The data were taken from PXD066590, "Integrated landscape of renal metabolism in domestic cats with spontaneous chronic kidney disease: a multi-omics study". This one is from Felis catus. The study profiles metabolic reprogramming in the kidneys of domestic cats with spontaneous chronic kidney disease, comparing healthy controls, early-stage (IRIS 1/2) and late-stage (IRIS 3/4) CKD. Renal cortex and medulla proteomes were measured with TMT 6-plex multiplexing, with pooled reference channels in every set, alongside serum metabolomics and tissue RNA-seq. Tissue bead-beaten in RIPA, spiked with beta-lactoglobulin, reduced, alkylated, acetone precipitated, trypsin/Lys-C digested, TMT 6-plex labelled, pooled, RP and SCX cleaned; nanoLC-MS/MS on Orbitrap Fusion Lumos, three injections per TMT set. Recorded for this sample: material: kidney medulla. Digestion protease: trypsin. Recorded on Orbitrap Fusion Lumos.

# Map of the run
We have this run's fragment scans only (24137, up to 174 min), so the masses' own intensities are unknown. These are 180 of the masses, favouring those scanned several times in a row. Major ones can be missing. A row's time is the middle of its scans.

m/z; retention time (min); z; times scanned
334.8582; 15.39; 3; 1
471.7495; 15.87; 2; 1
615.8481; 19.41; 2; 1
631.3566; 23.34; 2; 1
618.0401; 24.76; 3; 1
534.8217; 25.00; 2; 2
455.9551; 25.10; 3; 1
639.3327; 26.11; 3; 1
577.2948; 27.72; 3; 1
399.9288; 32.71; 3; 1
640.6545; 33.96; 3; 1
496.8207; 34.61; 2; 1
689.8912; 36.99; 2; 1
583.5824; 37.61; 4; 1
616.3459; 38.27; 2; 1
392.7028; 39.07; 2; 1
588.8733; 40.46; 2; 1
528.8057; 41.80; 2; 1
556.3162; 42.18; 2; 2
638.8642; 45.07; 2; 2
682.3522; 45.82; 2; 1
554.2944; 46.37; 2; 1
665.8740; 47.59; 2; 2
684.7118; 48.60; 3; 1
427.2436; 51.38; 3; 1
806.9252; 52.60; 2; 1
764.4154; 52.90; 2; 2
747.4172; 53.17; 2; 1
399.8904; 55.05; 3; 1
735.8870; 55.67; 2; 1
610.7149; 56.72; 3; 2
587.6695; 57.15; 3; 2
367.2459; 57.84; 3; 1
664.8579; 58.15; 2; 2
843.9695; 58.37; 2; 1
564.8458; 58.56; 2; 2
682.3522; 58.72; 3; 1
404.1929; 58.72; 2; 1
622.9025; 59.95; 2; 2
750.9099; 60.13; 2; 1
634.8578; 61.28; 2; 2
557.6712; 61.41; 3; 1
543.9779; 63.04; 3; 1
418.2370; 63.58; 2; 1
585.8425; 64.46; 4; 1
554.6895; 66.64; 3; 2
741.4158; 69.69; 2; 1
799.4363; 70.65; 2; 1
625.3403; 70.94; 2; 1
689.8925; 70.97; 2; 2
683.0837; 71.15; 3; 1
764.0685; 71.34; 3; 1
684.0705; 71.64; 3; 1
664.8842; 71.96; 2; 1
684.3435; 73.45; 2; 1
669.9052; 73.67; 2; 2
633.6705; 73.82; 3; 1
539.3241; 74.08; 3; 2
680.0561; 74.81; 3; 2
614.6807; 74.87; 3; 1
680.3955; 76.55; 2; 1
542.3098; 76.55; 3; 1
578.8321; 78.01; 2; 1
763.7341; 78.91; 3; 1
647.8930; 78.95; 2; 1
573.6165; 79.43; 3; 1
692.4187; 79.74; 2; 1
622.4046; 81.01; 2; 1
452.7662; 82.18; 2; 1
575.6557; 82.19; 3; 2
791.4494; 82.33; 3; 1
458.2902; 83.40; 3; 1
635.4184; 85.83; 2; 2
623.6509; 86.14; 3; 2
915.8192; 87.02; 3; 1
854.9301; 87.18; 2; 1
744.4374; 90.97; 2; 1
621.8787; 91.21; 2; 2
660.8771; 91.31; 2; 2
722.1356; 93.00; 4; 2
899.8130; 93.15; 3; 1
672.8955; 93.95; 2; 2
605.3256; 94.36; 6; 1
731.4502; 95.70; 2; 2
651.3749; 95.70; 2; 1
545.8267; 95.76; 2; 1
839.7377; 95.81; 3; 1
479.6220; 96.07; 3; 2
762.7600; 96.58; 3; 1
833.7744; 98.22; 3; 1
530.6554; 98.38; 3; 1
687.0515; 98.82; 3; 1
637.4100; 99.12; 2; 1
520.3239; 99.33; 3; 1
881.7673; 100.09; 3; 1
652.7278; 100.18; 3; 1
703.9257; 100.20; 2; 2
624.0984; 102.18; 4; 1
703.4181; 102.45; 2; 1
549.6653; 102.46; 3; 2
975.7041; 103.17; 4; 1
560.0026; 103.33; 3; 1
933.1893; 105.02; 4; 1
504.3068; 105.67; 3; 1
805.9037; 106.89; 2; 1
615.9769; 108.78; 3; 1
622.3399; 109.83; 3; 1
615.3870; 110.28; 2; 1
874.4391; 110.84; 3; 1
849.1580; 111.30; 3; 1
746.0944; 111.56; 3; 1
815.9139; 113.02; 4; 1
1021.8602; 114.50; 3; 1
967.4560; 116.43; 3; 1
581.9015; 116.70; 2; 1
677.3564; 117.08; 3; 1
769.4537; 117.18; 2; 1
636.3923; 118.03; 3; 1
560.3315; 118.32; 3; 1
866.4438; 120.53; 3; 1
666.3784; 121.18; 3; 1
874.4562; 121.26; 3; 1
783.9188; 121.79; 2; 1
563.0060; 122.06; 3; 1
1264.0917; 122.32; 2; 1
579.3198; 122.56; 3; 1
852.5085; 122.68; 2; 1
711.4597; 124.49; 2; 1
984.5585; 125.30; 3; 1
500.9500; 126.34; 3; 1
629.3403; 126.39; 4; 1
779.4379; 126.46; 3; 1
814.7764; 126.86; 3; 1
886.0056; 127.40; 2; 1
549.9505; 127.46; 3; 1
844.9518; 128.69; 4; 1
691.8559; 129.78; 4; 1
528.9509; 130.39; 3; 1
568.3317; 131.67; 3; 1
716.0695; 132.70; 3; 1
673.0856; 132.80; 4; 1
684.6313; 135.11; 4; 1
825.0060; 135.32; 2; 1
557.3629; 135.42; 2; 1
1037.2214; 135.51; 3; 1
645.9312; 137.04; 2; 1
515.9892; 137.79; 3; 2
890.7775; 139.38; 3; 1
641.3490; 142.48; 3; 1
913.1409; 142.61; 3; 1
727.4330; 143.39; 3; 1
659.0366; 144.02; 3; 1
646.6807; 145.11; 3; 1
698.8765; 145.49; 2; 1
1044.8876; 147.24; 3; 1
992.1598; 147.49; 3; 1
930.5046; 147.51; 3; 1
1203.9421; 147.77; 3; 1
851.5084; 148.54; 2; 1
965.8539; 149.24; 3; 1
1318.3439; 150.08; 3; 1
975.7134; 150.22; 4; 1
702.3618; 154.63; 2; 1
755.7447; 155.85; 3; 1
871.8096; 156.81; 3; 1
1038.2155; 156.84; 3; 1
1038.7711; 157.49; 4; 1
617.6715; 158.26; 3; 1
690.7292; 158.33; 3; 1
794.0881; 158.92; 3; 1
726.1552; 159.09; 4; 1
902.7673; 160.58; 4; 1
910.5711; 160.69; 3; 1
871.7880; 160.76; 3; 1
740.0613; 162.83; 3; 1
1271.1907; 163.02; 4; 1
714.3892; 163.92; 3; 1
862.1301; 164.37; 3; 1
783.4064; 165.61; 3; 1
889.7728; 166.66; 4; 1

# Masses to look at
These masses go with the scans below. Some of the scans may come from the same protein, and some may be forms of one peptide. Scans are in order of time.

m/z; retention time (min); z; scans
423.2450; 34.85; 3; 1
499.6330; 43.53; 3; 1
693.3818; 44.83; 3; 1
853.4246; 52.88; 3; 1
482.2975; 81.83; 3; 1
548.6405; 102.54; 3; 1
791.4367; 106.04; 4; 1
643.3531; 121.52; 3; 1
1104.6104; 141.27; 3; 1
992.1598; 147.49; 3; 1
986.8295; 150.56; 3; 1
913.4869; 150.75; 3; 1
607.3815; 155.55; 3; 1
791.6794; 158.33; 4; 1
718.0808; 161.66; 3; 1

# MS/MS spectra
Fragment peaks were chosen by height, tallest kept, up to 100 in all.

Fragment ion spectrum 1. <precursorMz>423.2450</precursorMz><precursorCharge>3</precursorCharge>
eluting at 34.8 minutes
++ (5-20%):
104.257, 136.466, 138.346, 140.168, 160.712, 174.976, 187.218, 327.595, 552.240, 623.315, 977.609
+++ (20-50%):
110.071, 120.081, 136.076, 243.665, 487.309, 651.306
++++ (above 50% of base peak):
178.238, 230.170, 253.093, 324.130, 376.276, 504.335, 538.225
Call: DHAVDLIQK(tmt)
How sure: 99%
Interpreted peaks: 376.28 is y(1), 504.34 is y(2), 253.09 is b(2), 324.13 is b(3), 538.23 is b(5), 651.31 is b(6), 487.31 is y(2)-NH3, 623.32 is a(6), 110.07 is imm(H), 230.17 is tag ion

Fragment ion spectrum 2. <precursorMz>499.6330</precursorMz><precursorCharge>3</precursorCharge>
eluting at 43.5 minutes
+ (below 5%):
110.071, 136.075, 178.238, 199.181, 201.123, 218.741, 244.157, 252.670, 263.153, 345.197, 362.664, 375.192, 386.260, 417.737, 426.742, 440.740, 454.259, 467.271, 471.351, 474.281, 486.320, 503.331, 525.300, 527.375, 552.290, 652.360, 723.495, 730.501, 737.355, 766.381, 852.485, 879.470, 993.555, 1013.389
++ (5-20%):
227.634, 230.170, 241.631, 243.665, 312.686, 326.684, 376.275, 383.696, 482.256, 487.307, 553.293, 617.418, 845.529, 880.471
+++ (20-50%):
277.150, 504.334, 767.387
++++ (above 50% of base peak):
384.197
Against scan 1, this peptide measures about 229.16 Da heavier. Recurring here: scan 1's y(1) and y(2). Moved by the same mass: that scan's b(2) to 482.26, b(3) to 553.29, b(5) to 767.39, b(6) to 880.47.
Call: (tmt)-DHAVDLIQK(tmt)
How sure: 99%
Interpreted peaks: 376.28 is y(1), 504.33 is y(2), 252.67 is y(2) 2+, 617.42 is y(3), 730.50 is y(4), 845.53 is y(5), 345.20 is b(1), 482.26 is b(2), 241.63 is b(2) 2+, 553.29 is b(3), 277.15 is b(3) 2+, 652.36 is b(4), 326.68 is b(4) 2+, 767.39 is b(5), 384.20 is b(5) 2+, 880.47 is b(6), 440.74 is b(6) 2+, 993.56 is b(7), 486.32 is y(2)-H2O, 487.31 is y(2)-NH3, 244.16 is y(2)-NH3 2+, 375.19 is b(5)-H2O 2+, 454.26 is a(2), 525.30 is a(3), 110.07 is imm(H), 230.17 is tag ion

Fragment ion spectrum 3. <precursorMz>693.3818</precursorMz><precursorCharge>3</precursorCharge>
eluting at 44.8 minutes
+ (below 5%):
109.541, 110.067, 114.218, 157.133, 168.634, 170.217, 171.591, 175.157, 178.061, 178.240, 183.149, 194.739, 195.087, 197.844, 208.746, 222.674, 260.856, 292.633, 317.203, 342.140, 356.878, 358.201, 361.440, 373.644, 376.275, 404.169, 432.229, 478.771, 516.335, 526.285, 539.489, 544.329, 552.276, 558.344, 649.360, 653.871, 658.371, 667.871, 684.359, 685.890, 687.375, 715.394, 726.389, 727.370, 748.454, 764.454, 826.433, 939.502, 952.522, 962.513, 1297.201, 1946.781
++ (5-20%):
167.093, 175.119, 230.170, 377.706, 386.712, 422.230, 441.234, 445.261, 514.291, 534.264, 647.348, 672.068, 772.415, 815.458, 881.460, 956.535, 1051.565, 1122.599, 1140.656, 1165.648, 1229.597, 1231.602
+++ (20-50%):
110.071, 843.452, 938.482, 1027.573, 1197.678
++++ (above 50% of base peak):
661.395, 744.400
Call: (tmt)-TNVNGGAIALGHPLGGSGTR
How sure: 99%
Interpreted peaks: 175.12 is y(1), 534.26 is y(6), 647.35 is y(7), 744.40 is y(8), 881.46 is y(9), 441.23 is y(9) 2+, 938.48 is y(10), 1051.57 is y(11), 526.29 is y(11) 2+, 1122.60 is y(12), 653.87 is y(14) 2+, 445.26 is b(2), 544.33 is b(3), 658.37 is b(4), 715.39 is b(5), 772.42 is b(6), 843.45 is b(7), 956.54 is b(8), 1027.57 is b(9), 1140.66 is b(10), 1197.68 is b(11), 667.87 is b(12) 2+, 726.39 is y(8)-H2O, 727.37 is y(8)-NH3, 432.23 is y(9)-H2O 2+, 826.43 is b(7)-NH3, 939.50 is b(8)-NH3, 516.34 is a(3), 815.46 is a(7), 687.38 is precursor-H2O 3+, 167.09 is int. GH-CO, 195.09 is int. GH, 110.07 is imm(H), 230.17 is tag ion

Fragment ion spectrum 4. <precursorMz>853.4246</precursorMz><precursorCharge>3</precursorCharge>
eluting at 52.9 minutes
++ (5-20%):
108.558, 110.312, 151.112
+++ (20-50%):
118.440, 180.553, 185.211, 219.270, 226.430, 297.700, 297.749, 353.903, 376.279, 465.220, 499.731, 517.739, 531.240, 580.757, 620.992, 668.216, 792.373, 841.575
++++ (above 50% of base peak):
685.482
Call: (tmt)-EVSSC(cam)HC(cam)APC(cam)QGN(deam)GVPVLK(tmt)
How sure: 80%
Interpreted peaks: 376.28 is y(1), 685.48 is y(4), 841.58 is y(6), 792.37 is b(5), 465.22 is b(6) 2+, 580.76 is b(8) 2+

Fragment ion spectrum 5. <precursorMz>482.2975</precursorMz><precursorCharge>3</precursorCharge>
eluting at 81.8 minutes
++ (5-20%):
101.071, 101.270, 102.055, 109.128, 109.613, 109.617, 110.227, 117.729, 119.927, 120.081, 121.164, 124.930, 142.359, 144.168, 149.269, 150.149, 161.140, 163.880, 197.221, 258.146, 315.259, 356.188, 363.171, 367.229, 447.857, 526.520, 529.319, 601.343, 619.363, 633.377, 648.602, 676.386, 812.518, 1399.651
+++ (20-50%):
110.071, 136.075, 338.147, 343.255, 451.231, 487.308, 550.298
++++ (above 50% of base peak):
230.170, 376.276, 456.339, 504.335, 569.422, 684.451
Call: (tmt)-LLLDQEQK(tmt)
How sure: 99%
Interpreted peaks: 376.28 is y(1), 504.34 is y(2), 633.38 is y(3), 343.26 is b(1), 456.34 is b(2), 569.42 is b(3), 684.45 is b(4), 487.31 is y(2)-NH3, 315.26 is a(1), 101.07 is imm(Q), 102.06 is imm(E), 230.17 is tag ion

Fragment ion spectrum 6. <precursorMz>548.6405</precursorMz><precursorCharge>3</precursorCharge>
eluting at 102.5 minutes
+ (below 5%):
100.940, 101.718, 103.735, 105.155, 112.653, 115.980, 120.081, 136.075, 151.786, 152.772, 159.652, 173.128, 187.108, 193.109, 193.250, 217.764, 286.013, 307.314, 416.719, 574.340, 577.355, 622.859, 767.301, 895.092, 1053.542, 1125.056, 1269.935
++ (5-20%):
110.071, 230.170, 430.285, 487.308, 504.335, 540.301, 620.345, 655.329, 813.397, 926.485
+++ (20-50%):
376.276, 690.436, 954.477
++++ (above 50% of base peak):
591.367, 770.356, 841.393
Call: (tmt)-FYDDAIVSQK(tmt)
How sure: 99%
Interpreted peaks: 376.28 is y(1), 504.34 is y(2), 591.37 is y(3), 690.44 is y(4), 540.30 is b(2), 655.33 is b(3), 770.36 is b(4), 841.39 is b(5), 954.48 is b(6), 1053.54 is b(7), 487.31 is y(2)-NH3, 574.34 is y(3)-NH3, 813.40 is a(5), 926.49 is a(6), 187.11 is int. VS, 120.08 is imm(F), 136.08 is imm(Y), 230.17 is tag ion

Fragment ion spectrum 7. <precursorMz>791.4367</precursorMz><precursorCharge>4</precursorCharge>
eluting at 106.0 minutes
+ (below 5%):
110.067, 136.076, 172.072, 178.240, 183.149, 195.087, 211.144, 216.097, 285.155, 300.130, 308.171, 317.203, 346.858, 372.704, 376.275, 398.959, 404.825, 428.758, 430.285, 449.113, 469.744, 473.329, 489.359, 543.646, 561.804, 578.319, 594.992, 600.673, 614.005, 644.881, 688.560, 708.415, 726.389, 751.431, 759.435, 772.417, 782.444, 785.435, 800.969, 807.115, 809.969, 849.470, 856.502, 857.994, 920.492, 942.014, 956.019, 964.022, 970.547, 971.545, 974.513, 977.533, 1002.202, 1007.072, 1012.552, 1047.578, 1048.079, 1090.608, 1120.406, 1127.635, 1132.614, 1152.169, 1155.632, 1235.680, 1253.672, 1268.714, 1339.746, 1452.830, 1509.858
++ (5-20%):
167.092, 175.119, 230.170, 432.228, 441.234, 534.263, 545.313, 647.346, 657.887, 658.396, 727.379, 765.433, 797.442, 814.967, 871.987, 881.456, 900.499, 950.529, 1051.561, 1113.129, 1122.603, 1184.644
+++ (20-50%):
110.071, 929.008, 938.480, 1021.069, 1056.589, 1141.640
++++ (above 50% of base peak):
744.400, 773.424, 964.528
Compared with scan 3, the neutral mass is about 1084.59 Da heavier. Shared peaks include that scan's y(6), y(7), y(8), y(9), y(9) 2+, y(10), y(11) and y(12).
Call: (tmt)-SLDLDPSK(tmt)TNVNGGAIALGHPLGGSGTR
How sure: 99%
Interpreted peaks: 175.12 is y(1), 534.26 is y(6), 647.35 is y(7), 744.40 is y(8), 372.70 is y(8) 2+, 881.46 is y(9), 441.23 is y(9) 2+, 938.48 is y(10), 469.74 is y(10) 2+, 1051.56 is y(11), 1122.60 is y(12), 561.80 is y(12) 2+, 1235.68 is y(13), 797.44 is y(23) 3+, 317.20 is b(1), 430.29 is b(2), 545.31 is b(3), 658.40 is b(4), 773.42 is b(5), 657.89 is b(8) 2+, 708.42 is b(9) 2+, 765.43 is b(10) 2+, 814.97 is b(11) 2+, 871.99 is b(12) 2+, 900.50 is b(13) 2+, 929.01 is b(14) 2+, 964.53 is b(15) 2+, 1021.07 is b(16) 2+, 1056.59 is b(17) 2+, 1113.13 is b(18) 2+, 1141.64 is b(19) 2+, 807.12 is b(20) 3+, 726.39 is y(8)-H2O, 727.38 is y(8)-NH3, 432.23 is y(9)-H2O 2+, 920.49 is b(14)-NH3 2+, 956.02 is b(15)-NH3 2+, 1012.55 is b(16)-NH3 2+, 1047.58 is b(17)-H2O 2+, 1048.08 is b(17)-NH3 2+, 167.09 is int. GH-CO, 172.07 is int. NG, 183.15 is int. PL-CO, 195.09 is int. GH, 211.14 is int. PL, 216.10 is int. TN, 300.13 is int. NGGA, 308.17 is int. LGH, 856.50 is int. PSK(tmt)TNV, 110.07 is imm(H), 230.17 is tag ion

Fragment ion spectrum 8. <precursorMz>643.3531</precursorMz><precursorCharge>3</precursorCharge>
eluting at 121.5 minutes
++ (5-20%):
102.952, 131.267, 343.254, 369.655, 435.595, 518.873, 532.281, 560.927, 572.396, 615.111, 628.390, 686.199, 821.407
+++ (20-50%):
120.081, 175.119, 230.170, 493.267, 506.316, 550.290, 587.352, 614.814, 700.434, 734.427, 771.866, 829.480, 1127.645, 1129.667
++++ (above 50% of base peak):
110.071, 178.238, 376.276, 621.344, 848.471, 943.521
Call: (tmt)-LYDLNHNEIGELIR
How sure: 99%
Interpreted peaks: 175.12 is y(1), 587.35 is y(5), 700.43 is y(6), 829.48 is y(7), 943.52 is y(8), 343.25 is b(1), 506.32 is b(2), 621.34 is b(3), 734.43 is b(4), 848.47 is b(5), 493.27 is b(6) 2+, 550.29 is b(7) 2+, 614.81 is b(8) 2+, 532.28 is y(9)-NH3 2+, 110.07 is imm(H), 230.17 is tag ion

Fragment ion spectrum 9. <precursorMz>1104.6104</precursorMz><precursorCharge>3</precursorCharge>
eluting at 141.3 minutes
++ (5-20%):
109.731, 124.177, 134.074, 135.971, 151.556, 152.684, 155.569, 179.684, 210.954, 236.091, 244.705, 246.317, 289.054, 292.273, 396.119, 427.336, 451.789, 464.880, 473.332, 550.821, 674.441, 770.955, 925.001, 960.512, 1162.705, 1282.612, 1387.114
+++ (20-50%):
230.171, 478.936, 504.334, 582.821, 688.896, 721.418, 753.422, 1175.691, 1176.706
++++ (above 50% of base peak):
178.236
Call: (tmt)-SLK(tmt)DM(ox)DLVEVNEAFAPQYLAVQK(tmt)
How sure: 90%
Interpreted peaks: 504.33 is y(2), 674.44 is y(4), 1175.69 is y(8), 451.79 is b(4) 2+, 582.82 is b(6) 2+, 688.90 is b(8) 2+, 753.42 is b(9) 2+, 230.17 is tag ion

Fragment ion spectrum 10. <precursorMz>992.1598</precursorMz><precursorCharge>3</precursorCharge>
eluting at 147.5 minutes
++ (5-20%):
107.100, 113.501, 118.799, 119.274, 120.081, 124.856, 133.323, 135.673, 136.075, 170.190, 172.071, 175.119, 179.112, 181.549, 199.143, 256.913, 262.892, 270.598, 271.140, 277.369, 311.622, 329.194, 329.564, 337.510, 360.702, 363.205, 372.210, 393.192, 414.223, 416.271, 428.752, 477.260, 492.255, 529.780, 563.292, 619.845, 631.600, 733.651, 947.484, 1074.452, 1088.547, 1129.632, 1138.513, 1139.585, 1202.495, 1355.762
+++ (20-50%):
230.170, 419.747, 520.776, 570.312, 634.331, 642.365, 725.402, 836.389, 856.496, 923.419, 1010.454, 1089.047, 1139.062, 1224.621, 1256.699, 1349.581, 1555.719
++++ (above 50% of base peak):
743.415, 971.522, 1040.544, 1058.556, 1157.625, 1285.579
Call: (tmt)-VSPETIDSVVVGNVFQSSSDAAYM(ox)AR
How sure: 99%
Interpreted peaks: 175.12 is y(1), 393.19 is y(3), 1074.45 is y(10), 1349.58 is y(12), 416.27 is b(2), 642.37 is b(4), 743.42 is b(5), 856.50 is b(6), 971.52 is b(7), 1058.56 is b(8), 1157.63 is b(9), 1256.70 is b(10), 1355.76 is b(11), 329.19 is y(3)-CH4SO, 492.26 is y(4)-CH4SO, 563.29 is y(5)-CH4SO, 634.33 is y(6)-CH4SO, 836.39 is y(8)-CH4SO, 923.42 is y(9)-CH4SO, 1010.45 is y(10)-CH4SO, 1138.51 is y(11)-CH4SO, 1285.58 is y(12)-CH4SO, 1555.72 is y(15)-CH4SO, 725.40 is b(5)-H2O, 1040.54 is b(8)-H2O, 1129.63 is a(9), 172.07 is int. GN, 199.14 is int. VV, 271.14 is int. VGN, 120.08 is imm(F), 136.08 is imm(Y), 230.17 is tag ion

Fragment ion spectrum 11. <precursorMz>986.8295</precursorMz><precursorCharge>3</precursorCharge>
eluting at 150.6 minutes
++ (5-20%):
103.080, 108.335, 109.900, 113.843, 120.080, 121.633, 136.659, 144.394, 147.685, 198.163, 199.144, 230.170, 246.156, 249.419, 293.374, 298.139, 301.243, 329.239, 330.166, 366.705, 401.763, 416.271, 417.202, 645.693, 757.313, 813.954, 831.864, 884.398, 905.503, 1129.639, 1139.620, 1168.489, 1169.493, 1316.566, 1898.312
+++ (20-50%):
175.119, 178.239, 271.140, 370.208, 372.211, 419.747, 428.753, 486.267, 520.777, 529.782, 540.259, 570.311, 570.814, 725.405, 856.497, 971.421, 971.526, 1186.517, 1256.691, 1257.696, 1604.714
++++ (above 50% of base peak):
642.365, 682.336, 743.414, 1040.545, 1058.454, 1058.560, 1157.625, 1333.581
Against scan 10, the neutral mass is about 15.99 Da lighter. The peaks in common include that scan's b(4), b(5), b(6), b(7), b(8), b(9), b(10) and y(1). Moved by the same mass: scan 10's y(10) to 1058.45, y(12) to 1333.58.
Call: (tmt)-VSPETIDSVVVGNVFQSSSDAAYMAR
How sure: 99%
Interpreted peaks: 175.12 is y(1), 246.16 is y(2), 540.26 is y(4), 682.34 is y(6), 884.40 is y(8), 971.42 is y(9), 1058.45 is y(10), 1186.52 is y(11), 1333.58 is y(12), 329.24 is b(1), 416.27 is b(2), 642.37 is b(4), 743.41 is b(5), 856.50 is b(6), 971.53 is b(7), 1058.56 is b(8), 1157.63 is b(9), 1256.69 is b(10), 1169.49 is y(11)-NH3, 1316.57 is y(12)-NH3, 725.41 is b(5)-H2O, 1040.55 is b(8)-H2O, 1139.62 is b(9)-H2O, 301.24 is a(1), 199.14 is int. VV, 271.14 is int. VGN, 330.17 is int. TID, 370.21 is int. VVGN, 120.08 is imm(F), 230.17 is tag ion, 1257.70 is b(10) iso1

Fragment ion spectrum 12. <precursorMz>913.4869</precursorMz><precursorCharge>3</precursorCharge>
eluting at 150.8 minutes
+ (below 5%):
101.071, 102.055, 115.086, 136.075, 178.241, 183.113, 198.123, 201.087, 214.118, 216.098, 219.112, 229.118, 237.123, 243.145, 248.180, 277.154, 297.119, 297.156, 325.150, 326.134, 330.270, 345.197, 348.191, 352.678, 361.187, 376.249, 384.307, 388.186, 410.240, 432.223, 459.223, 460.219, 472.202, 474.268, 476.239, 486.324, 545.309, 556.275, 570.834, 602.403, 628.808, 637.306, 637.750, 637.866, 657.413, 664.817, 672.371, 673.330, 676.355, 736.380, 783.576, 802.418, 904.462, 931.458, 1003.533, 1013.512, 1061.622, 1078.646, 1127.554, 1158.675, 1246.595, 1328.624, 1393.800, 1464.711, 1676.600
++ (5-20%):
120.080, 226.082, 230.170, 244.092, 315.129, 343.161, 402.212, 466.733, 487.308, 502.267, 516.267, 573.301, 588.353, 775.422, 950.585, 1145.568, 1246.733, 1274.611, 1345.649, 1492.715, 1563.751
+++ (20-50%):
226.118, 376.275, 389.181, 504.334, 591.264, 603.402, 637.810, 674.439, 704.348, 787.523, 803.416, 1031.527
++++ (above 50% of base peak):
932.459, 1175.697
Against scan 9, the neutral mass is about 573.37 Da lighter. Shared peaks include that scan's y(2), y(4) and y(8).
Call: (tmt)-DMDLVEVNEAFAPQYLAVQK(tmt)
How sure: 99%
Interpreted peaks: 376.28 is y(1), 504.33 is y(2), 603.40 is y(3), 674.44 is y(4), 787.52 is y(5), 950.59 is y(6), 1078.65 is y(7), 1175.70 is y(8), 588.35 is y(8) 2+, 1246.73 is y(9), 1393.80 is y(10), 345.20 is b(1), 476.24 is b(2), 591.26 is b(3), 704.35 is b(4), 803.42 is b(5), 932.46 is b(6), 1031.53 is b(7), 1145.57 is b(8), 1274.61 is b(9), 1345.65 is b(10), 1492.72 is b(11), 1563.75 is b(12), 486.32 is y(2)-H2O, 487.31 is y(2)-NH3, 657.41 is y(4)-NH3, 1061.62 is y(7)-NH3, 1158.68 is y(8)-NH3, 1013.51 is b(7)-H2O, 1127.55 is b(8)-H2O, 1328.62 is b(10)-NH3, 676.36 is a(4), 775.42 is a(5), 904.46 is a(6), 1003.53 is a(7), 198.12 is int. PQ-CO, 201.09 is int. EA, 214.12 is int. VN, 216.10 is int. NE-CO, 219.11 is int. AF, 226.08 is int. NE-H2O, 226.12 is int. PQ, 229.12 is int. DL, 244.09 is int. NE, 277.15 is int. YL, 297.12 is int. NEA-H2O, 297.16 is int. APQ, 315.13 is int. NEA, 325.15 is int. EVN-H2O, 343.16 is int. EVN, 348.19 is int. YLA, 389.18 is int. PQY, 459.22 is int. MDLV, 460.22 is int. APQY, 472.20 is int. EVNE, 502.27 is int. PQYL, 573.30 is int. PQYLA, 672.37 is int. PQYLAV, 101.07 is imm(Q), 102.06 is imm(E), 120.08 is imm(F), 136.08 is imm(Y), 230.17 is tag ion

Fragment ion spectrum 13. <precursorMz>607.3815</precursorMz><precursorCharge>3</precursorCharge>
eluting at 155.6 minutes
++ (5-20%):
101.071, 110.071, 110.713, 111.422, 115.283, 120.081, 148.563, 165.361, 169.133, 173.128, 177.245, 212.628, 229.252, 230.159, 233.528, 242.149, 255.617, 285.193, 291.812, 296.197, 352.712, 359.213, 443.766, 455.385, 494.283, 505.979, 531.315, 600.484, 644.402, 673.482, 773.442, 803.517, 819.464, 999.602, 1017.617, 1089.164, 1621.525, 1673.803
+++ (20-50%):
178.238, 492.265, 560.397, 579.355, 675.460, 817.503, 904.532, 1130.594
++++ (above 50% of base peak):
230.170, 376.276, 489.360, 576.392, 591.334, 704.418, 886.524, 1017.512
Call: (tmt)-DFVLLSLQVSLK(tmt)
How sure: 99%
Interpreted peaks: 376.28 is y(1), 489.36 is y(2), 576.39 is y(3), 675.46 is y(4), 803.52 is y(5), 492.27 is b(2), 591.33 is b(3), 704.42 is b(4), 817.50 is b(5), 904.53 is b(6), 1017.62 is b(7), 886.52 is b(6)-H2O, 999.60 is b(7)-H2O, 242.15 is int. LQ, 101.07 is imm(Q), 120.08 is imm(F), 230.17 is tag ion

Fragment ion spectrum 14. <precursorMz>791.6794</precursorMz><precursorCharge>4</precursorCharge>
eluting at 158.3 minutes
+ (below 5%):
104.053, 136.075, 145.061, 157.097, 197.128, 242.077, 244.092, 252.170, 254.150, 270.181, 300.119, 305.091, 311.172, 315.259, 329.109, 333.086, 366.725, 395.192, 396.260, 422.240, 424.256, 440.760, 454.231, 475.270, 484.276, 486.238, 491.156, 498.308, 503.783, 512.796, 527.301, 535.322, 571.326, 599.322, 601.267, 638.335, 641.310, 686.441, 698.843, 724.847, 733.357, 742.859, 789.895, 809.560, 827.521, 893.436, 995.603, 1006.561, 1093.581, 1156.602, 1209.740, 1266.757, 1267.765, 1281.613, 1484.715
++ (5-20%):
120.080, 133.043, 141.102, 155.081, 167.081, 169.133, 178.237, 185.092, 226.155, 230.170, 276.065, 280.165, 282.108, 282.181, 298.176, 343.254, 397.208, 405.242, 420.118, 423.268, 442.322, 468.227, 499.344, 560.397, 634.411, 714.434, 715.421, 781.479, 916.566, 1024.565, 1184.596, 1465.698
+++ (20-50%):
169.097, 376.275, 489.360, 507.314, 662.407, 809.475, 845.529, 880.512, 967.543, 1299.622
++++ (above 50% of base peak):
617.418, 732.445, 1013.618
Call: (tmt)-IVGYFASGC(cam)DPSIMGIGPVPAIN(deam)GALK(tmt)
How sure: 99%
Interpreted peaks: 376.28 is y(1), 489.36 is y(2), 560.40 is y(3), 617.42 is y(4), 732.45 is y(5), 366.73 is y(5) 2+, 845.53 is y(6), 423.27 is y(6) 2+, 916.57 is y(7), 1013.62 is y(8), 507.31 is y(8) 2+, 1209.74 is y(10), 1266.76 is y(11), 343.25 is b(1), 442.32 is b(2), 499.34 is b(3), 662.41 is b(4), 809.48 is b(5), 880.51 is b(6), 967.54 is b(7), 1024.57 is b(8), 1184.60 is b(9), 1299.62 is b(10), 715.42 is y(5)-NH3, 1006.56 is b(8)-H2O, 1281.61 is b(10)-H2O, 1465.70 is b(12)-H2O, 315.26 is a(1), 634.41 is a(4), 781.48 is a(5), 1156.60 is a(9), 141.10 is int. PA-CO, 145.06 is int. SG, 155.08 is int. GP, 157.10 is int. VG, 167.08 is int. PS-H2O, 169.10 is int. PA, 169.13 is int. PV-CO, 185.09 is int. PS, 197.13 is int. PV, 244.09 is int. N(deam)GA, 254.15 is int. GPV, 276.07 is int. C(cam)D, 280.17 is int. PSI-H2O, 282.11 is int. DPS-H2O, 282.18 is int. PAI, 298.18 is int. PSI, 300.12 is int. DPS, 305.09 is int. SGC(cam), 333.09 is int. GC(cam)D, 397.21 is int. PAIN(deam), 420.12 is int. SGC(cam)D, 454.23 is int. PAIN(deam)G, 486.24 is int. PSIMG, 599.32 is int. PSIMGI, 104.05 is imm(M), 120.08 is imm(F), 133.04 is imm(C(cam)), 136.08 is imm(Y), 230.17 is tag ion, 1267.77 is y(11) iso1

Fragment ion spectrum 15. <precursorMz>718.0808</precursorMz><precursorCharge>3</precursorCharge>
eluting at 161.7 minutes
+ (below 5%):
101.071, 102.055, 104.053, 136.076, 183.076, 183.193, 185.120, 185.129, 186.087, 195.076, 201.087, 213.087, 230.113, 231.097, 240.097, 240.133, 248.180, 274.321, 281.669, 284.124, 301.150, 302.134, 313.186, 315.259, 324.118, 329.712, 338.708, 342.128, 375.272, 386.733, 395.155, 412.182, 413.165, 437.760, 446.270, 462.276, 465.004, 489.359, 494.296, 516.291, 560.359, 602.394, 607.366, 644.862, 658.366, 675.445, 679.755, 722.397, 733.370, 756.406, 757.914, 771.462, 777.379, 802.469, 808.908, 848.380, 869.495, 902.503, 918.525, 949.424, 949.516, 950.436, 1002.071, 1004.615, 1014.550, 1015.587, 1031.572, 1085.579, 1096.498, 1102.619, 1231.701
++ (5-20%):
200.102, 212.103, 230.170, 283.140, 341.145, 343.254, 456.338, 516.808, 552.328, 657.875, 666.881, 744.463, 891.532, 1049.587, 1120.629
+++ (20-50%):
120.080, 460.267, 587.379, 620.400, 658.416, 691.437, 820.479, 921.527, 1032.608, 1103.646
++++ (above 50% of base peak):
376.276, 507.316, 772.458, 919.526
Call: (tmt)-ILMANFLAQTEALMK(tmt)
How sure: 99%
Interpreted peaks: 376.28 is y(1), 507.32 is y(2), 620.40 is y(3), 691.44 is y(4), 820.48 is y(5), 921.53 is y(6), 1049.59 is y(7), 1120.63 is y(8), 343.25 is b(1), 456.34 is b(2), 587.38 is b(3), 658.42 is b(4), 772.46 is b(5), 919.53 is b(6), 1032.61 is b(7), 1103.65 is b(8), 1231.70 is b(9), 802.47 is y(5)-H2O, 1031.57 is y(7)-H2O, 516.29 is y(7)-H2O 2+, 1102.62 is y(8)-H2O, 902.50 is b(6)-NH3, 1015.59 is b(7)-NH3, 315.26 is a(1), 744.46 is a(5), 891.53 is a(6), 1004.62 is a(7), 183.08 is int. EA-H2O, 185.13 is int. LA, 186.09 is int. AN, 200.10 is int. AQ, 201.09 is int. EA, 212.10 is int. QT-H2O, 213.09 is int. TE-H2O, 230.11 is int. QT, 231.10 is int. TE, 283.14 is int. AQT-H2O, 284.12 is int. TEA-H2O, 301.15 is int. AQT, 302.13 is int. TEA, 313.19 is int. LAQ, 101.07 is imm(Q), 102.06 is imm(E), 104.05 is imm(M), 120.08 is imm(F), 230.17 is tag ion

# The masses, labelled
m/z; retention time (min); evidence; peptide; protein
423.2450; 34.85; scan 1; DHAVDLIQK(tmt); C4a anaphylatoxin (A0ABI7YU38)
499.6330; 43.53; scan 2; (tmt)-DHAVDLIQK(tmt); C4a anaphylatoxin (A0ABI7YU38)
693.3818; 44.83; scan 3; (tmt)-TNVNGGAIALGHPLGGSGTR; ACAA2
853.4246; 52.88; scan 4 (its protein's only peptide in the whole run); (tmt)-EVSSC(cam)HC(cam)APC(cam)QGN(deam)GVPVLK(tmt) (uncertain); DNER, if the peptide is right (rests on one peptide)
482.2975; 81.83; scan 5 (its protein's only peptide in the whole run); (tmt)-LLLDQEQK(tmt); DNAJC8 (rests on one peptide)
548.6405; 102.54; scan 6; (tmt)-FYDDAIVSQK(tmt); SNRNP200
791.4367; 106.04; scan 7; (tmt)-SLDLDPSK(tmt)TNVNGGAIALGHPLGGSGTR; ACAA2
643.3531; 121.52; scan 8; (tmt)-LYDLNHNEIGELIR; SNRNP200
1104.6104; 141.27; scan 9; (tmt)-SLK(tmt)DM(ox)DLVEVNEAFAPQYLAVQK(tmt); ACAA2
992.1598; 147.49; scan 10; (tmt)-VSPETIDSVVVGNVFQSSSDAAYM(ox)AR; ACAA2
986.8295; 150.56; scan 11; (tmt)-VSPETIDSVVVGNVFQSSSDAAYMAR; ACAA2
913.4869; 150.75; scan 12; (tmt)-DMDLVEVNEAFAPQYLAVQK(tmt); ACAA2
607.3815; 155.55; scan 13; (tmt)-DFVLLSLQVSLK(tmt); C4a anaphylatoxin (A0ABI7YU38)
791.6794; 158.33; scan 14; (tmt)-IVGYFASGC(cam)DPSIMGIGPVPAIN(deam)GALK(tmt); ACAA2
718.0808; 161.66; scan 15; (tmt)-ILMANFLAQTEALMK(tmt); GPI

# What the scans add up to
- Scans 1, 2 and 13: 2 peptides of C4a anaphylatoxin (A0ABI7YU38). These scans cover residues 186-197 and 1147-1155 of its 1848 residues.
- Scans 3, 7, 9, 10, 11, 12 and 14: 6 peptides of Acetyl-CoA acyltransferase 2 (ACAA2, A0ABI7Y556). These scans cover residues 46-71, 279-305 and 310-360 of its 397 residues.
- Scans 6 and 8: 2 peptides of U5 small nuclear ribonucleoprotein 200 kDa helicase (SNRNP200, A0ABI7YFE0). These scans cover residues 275-284 and 1153-1166 of its 2136 residues.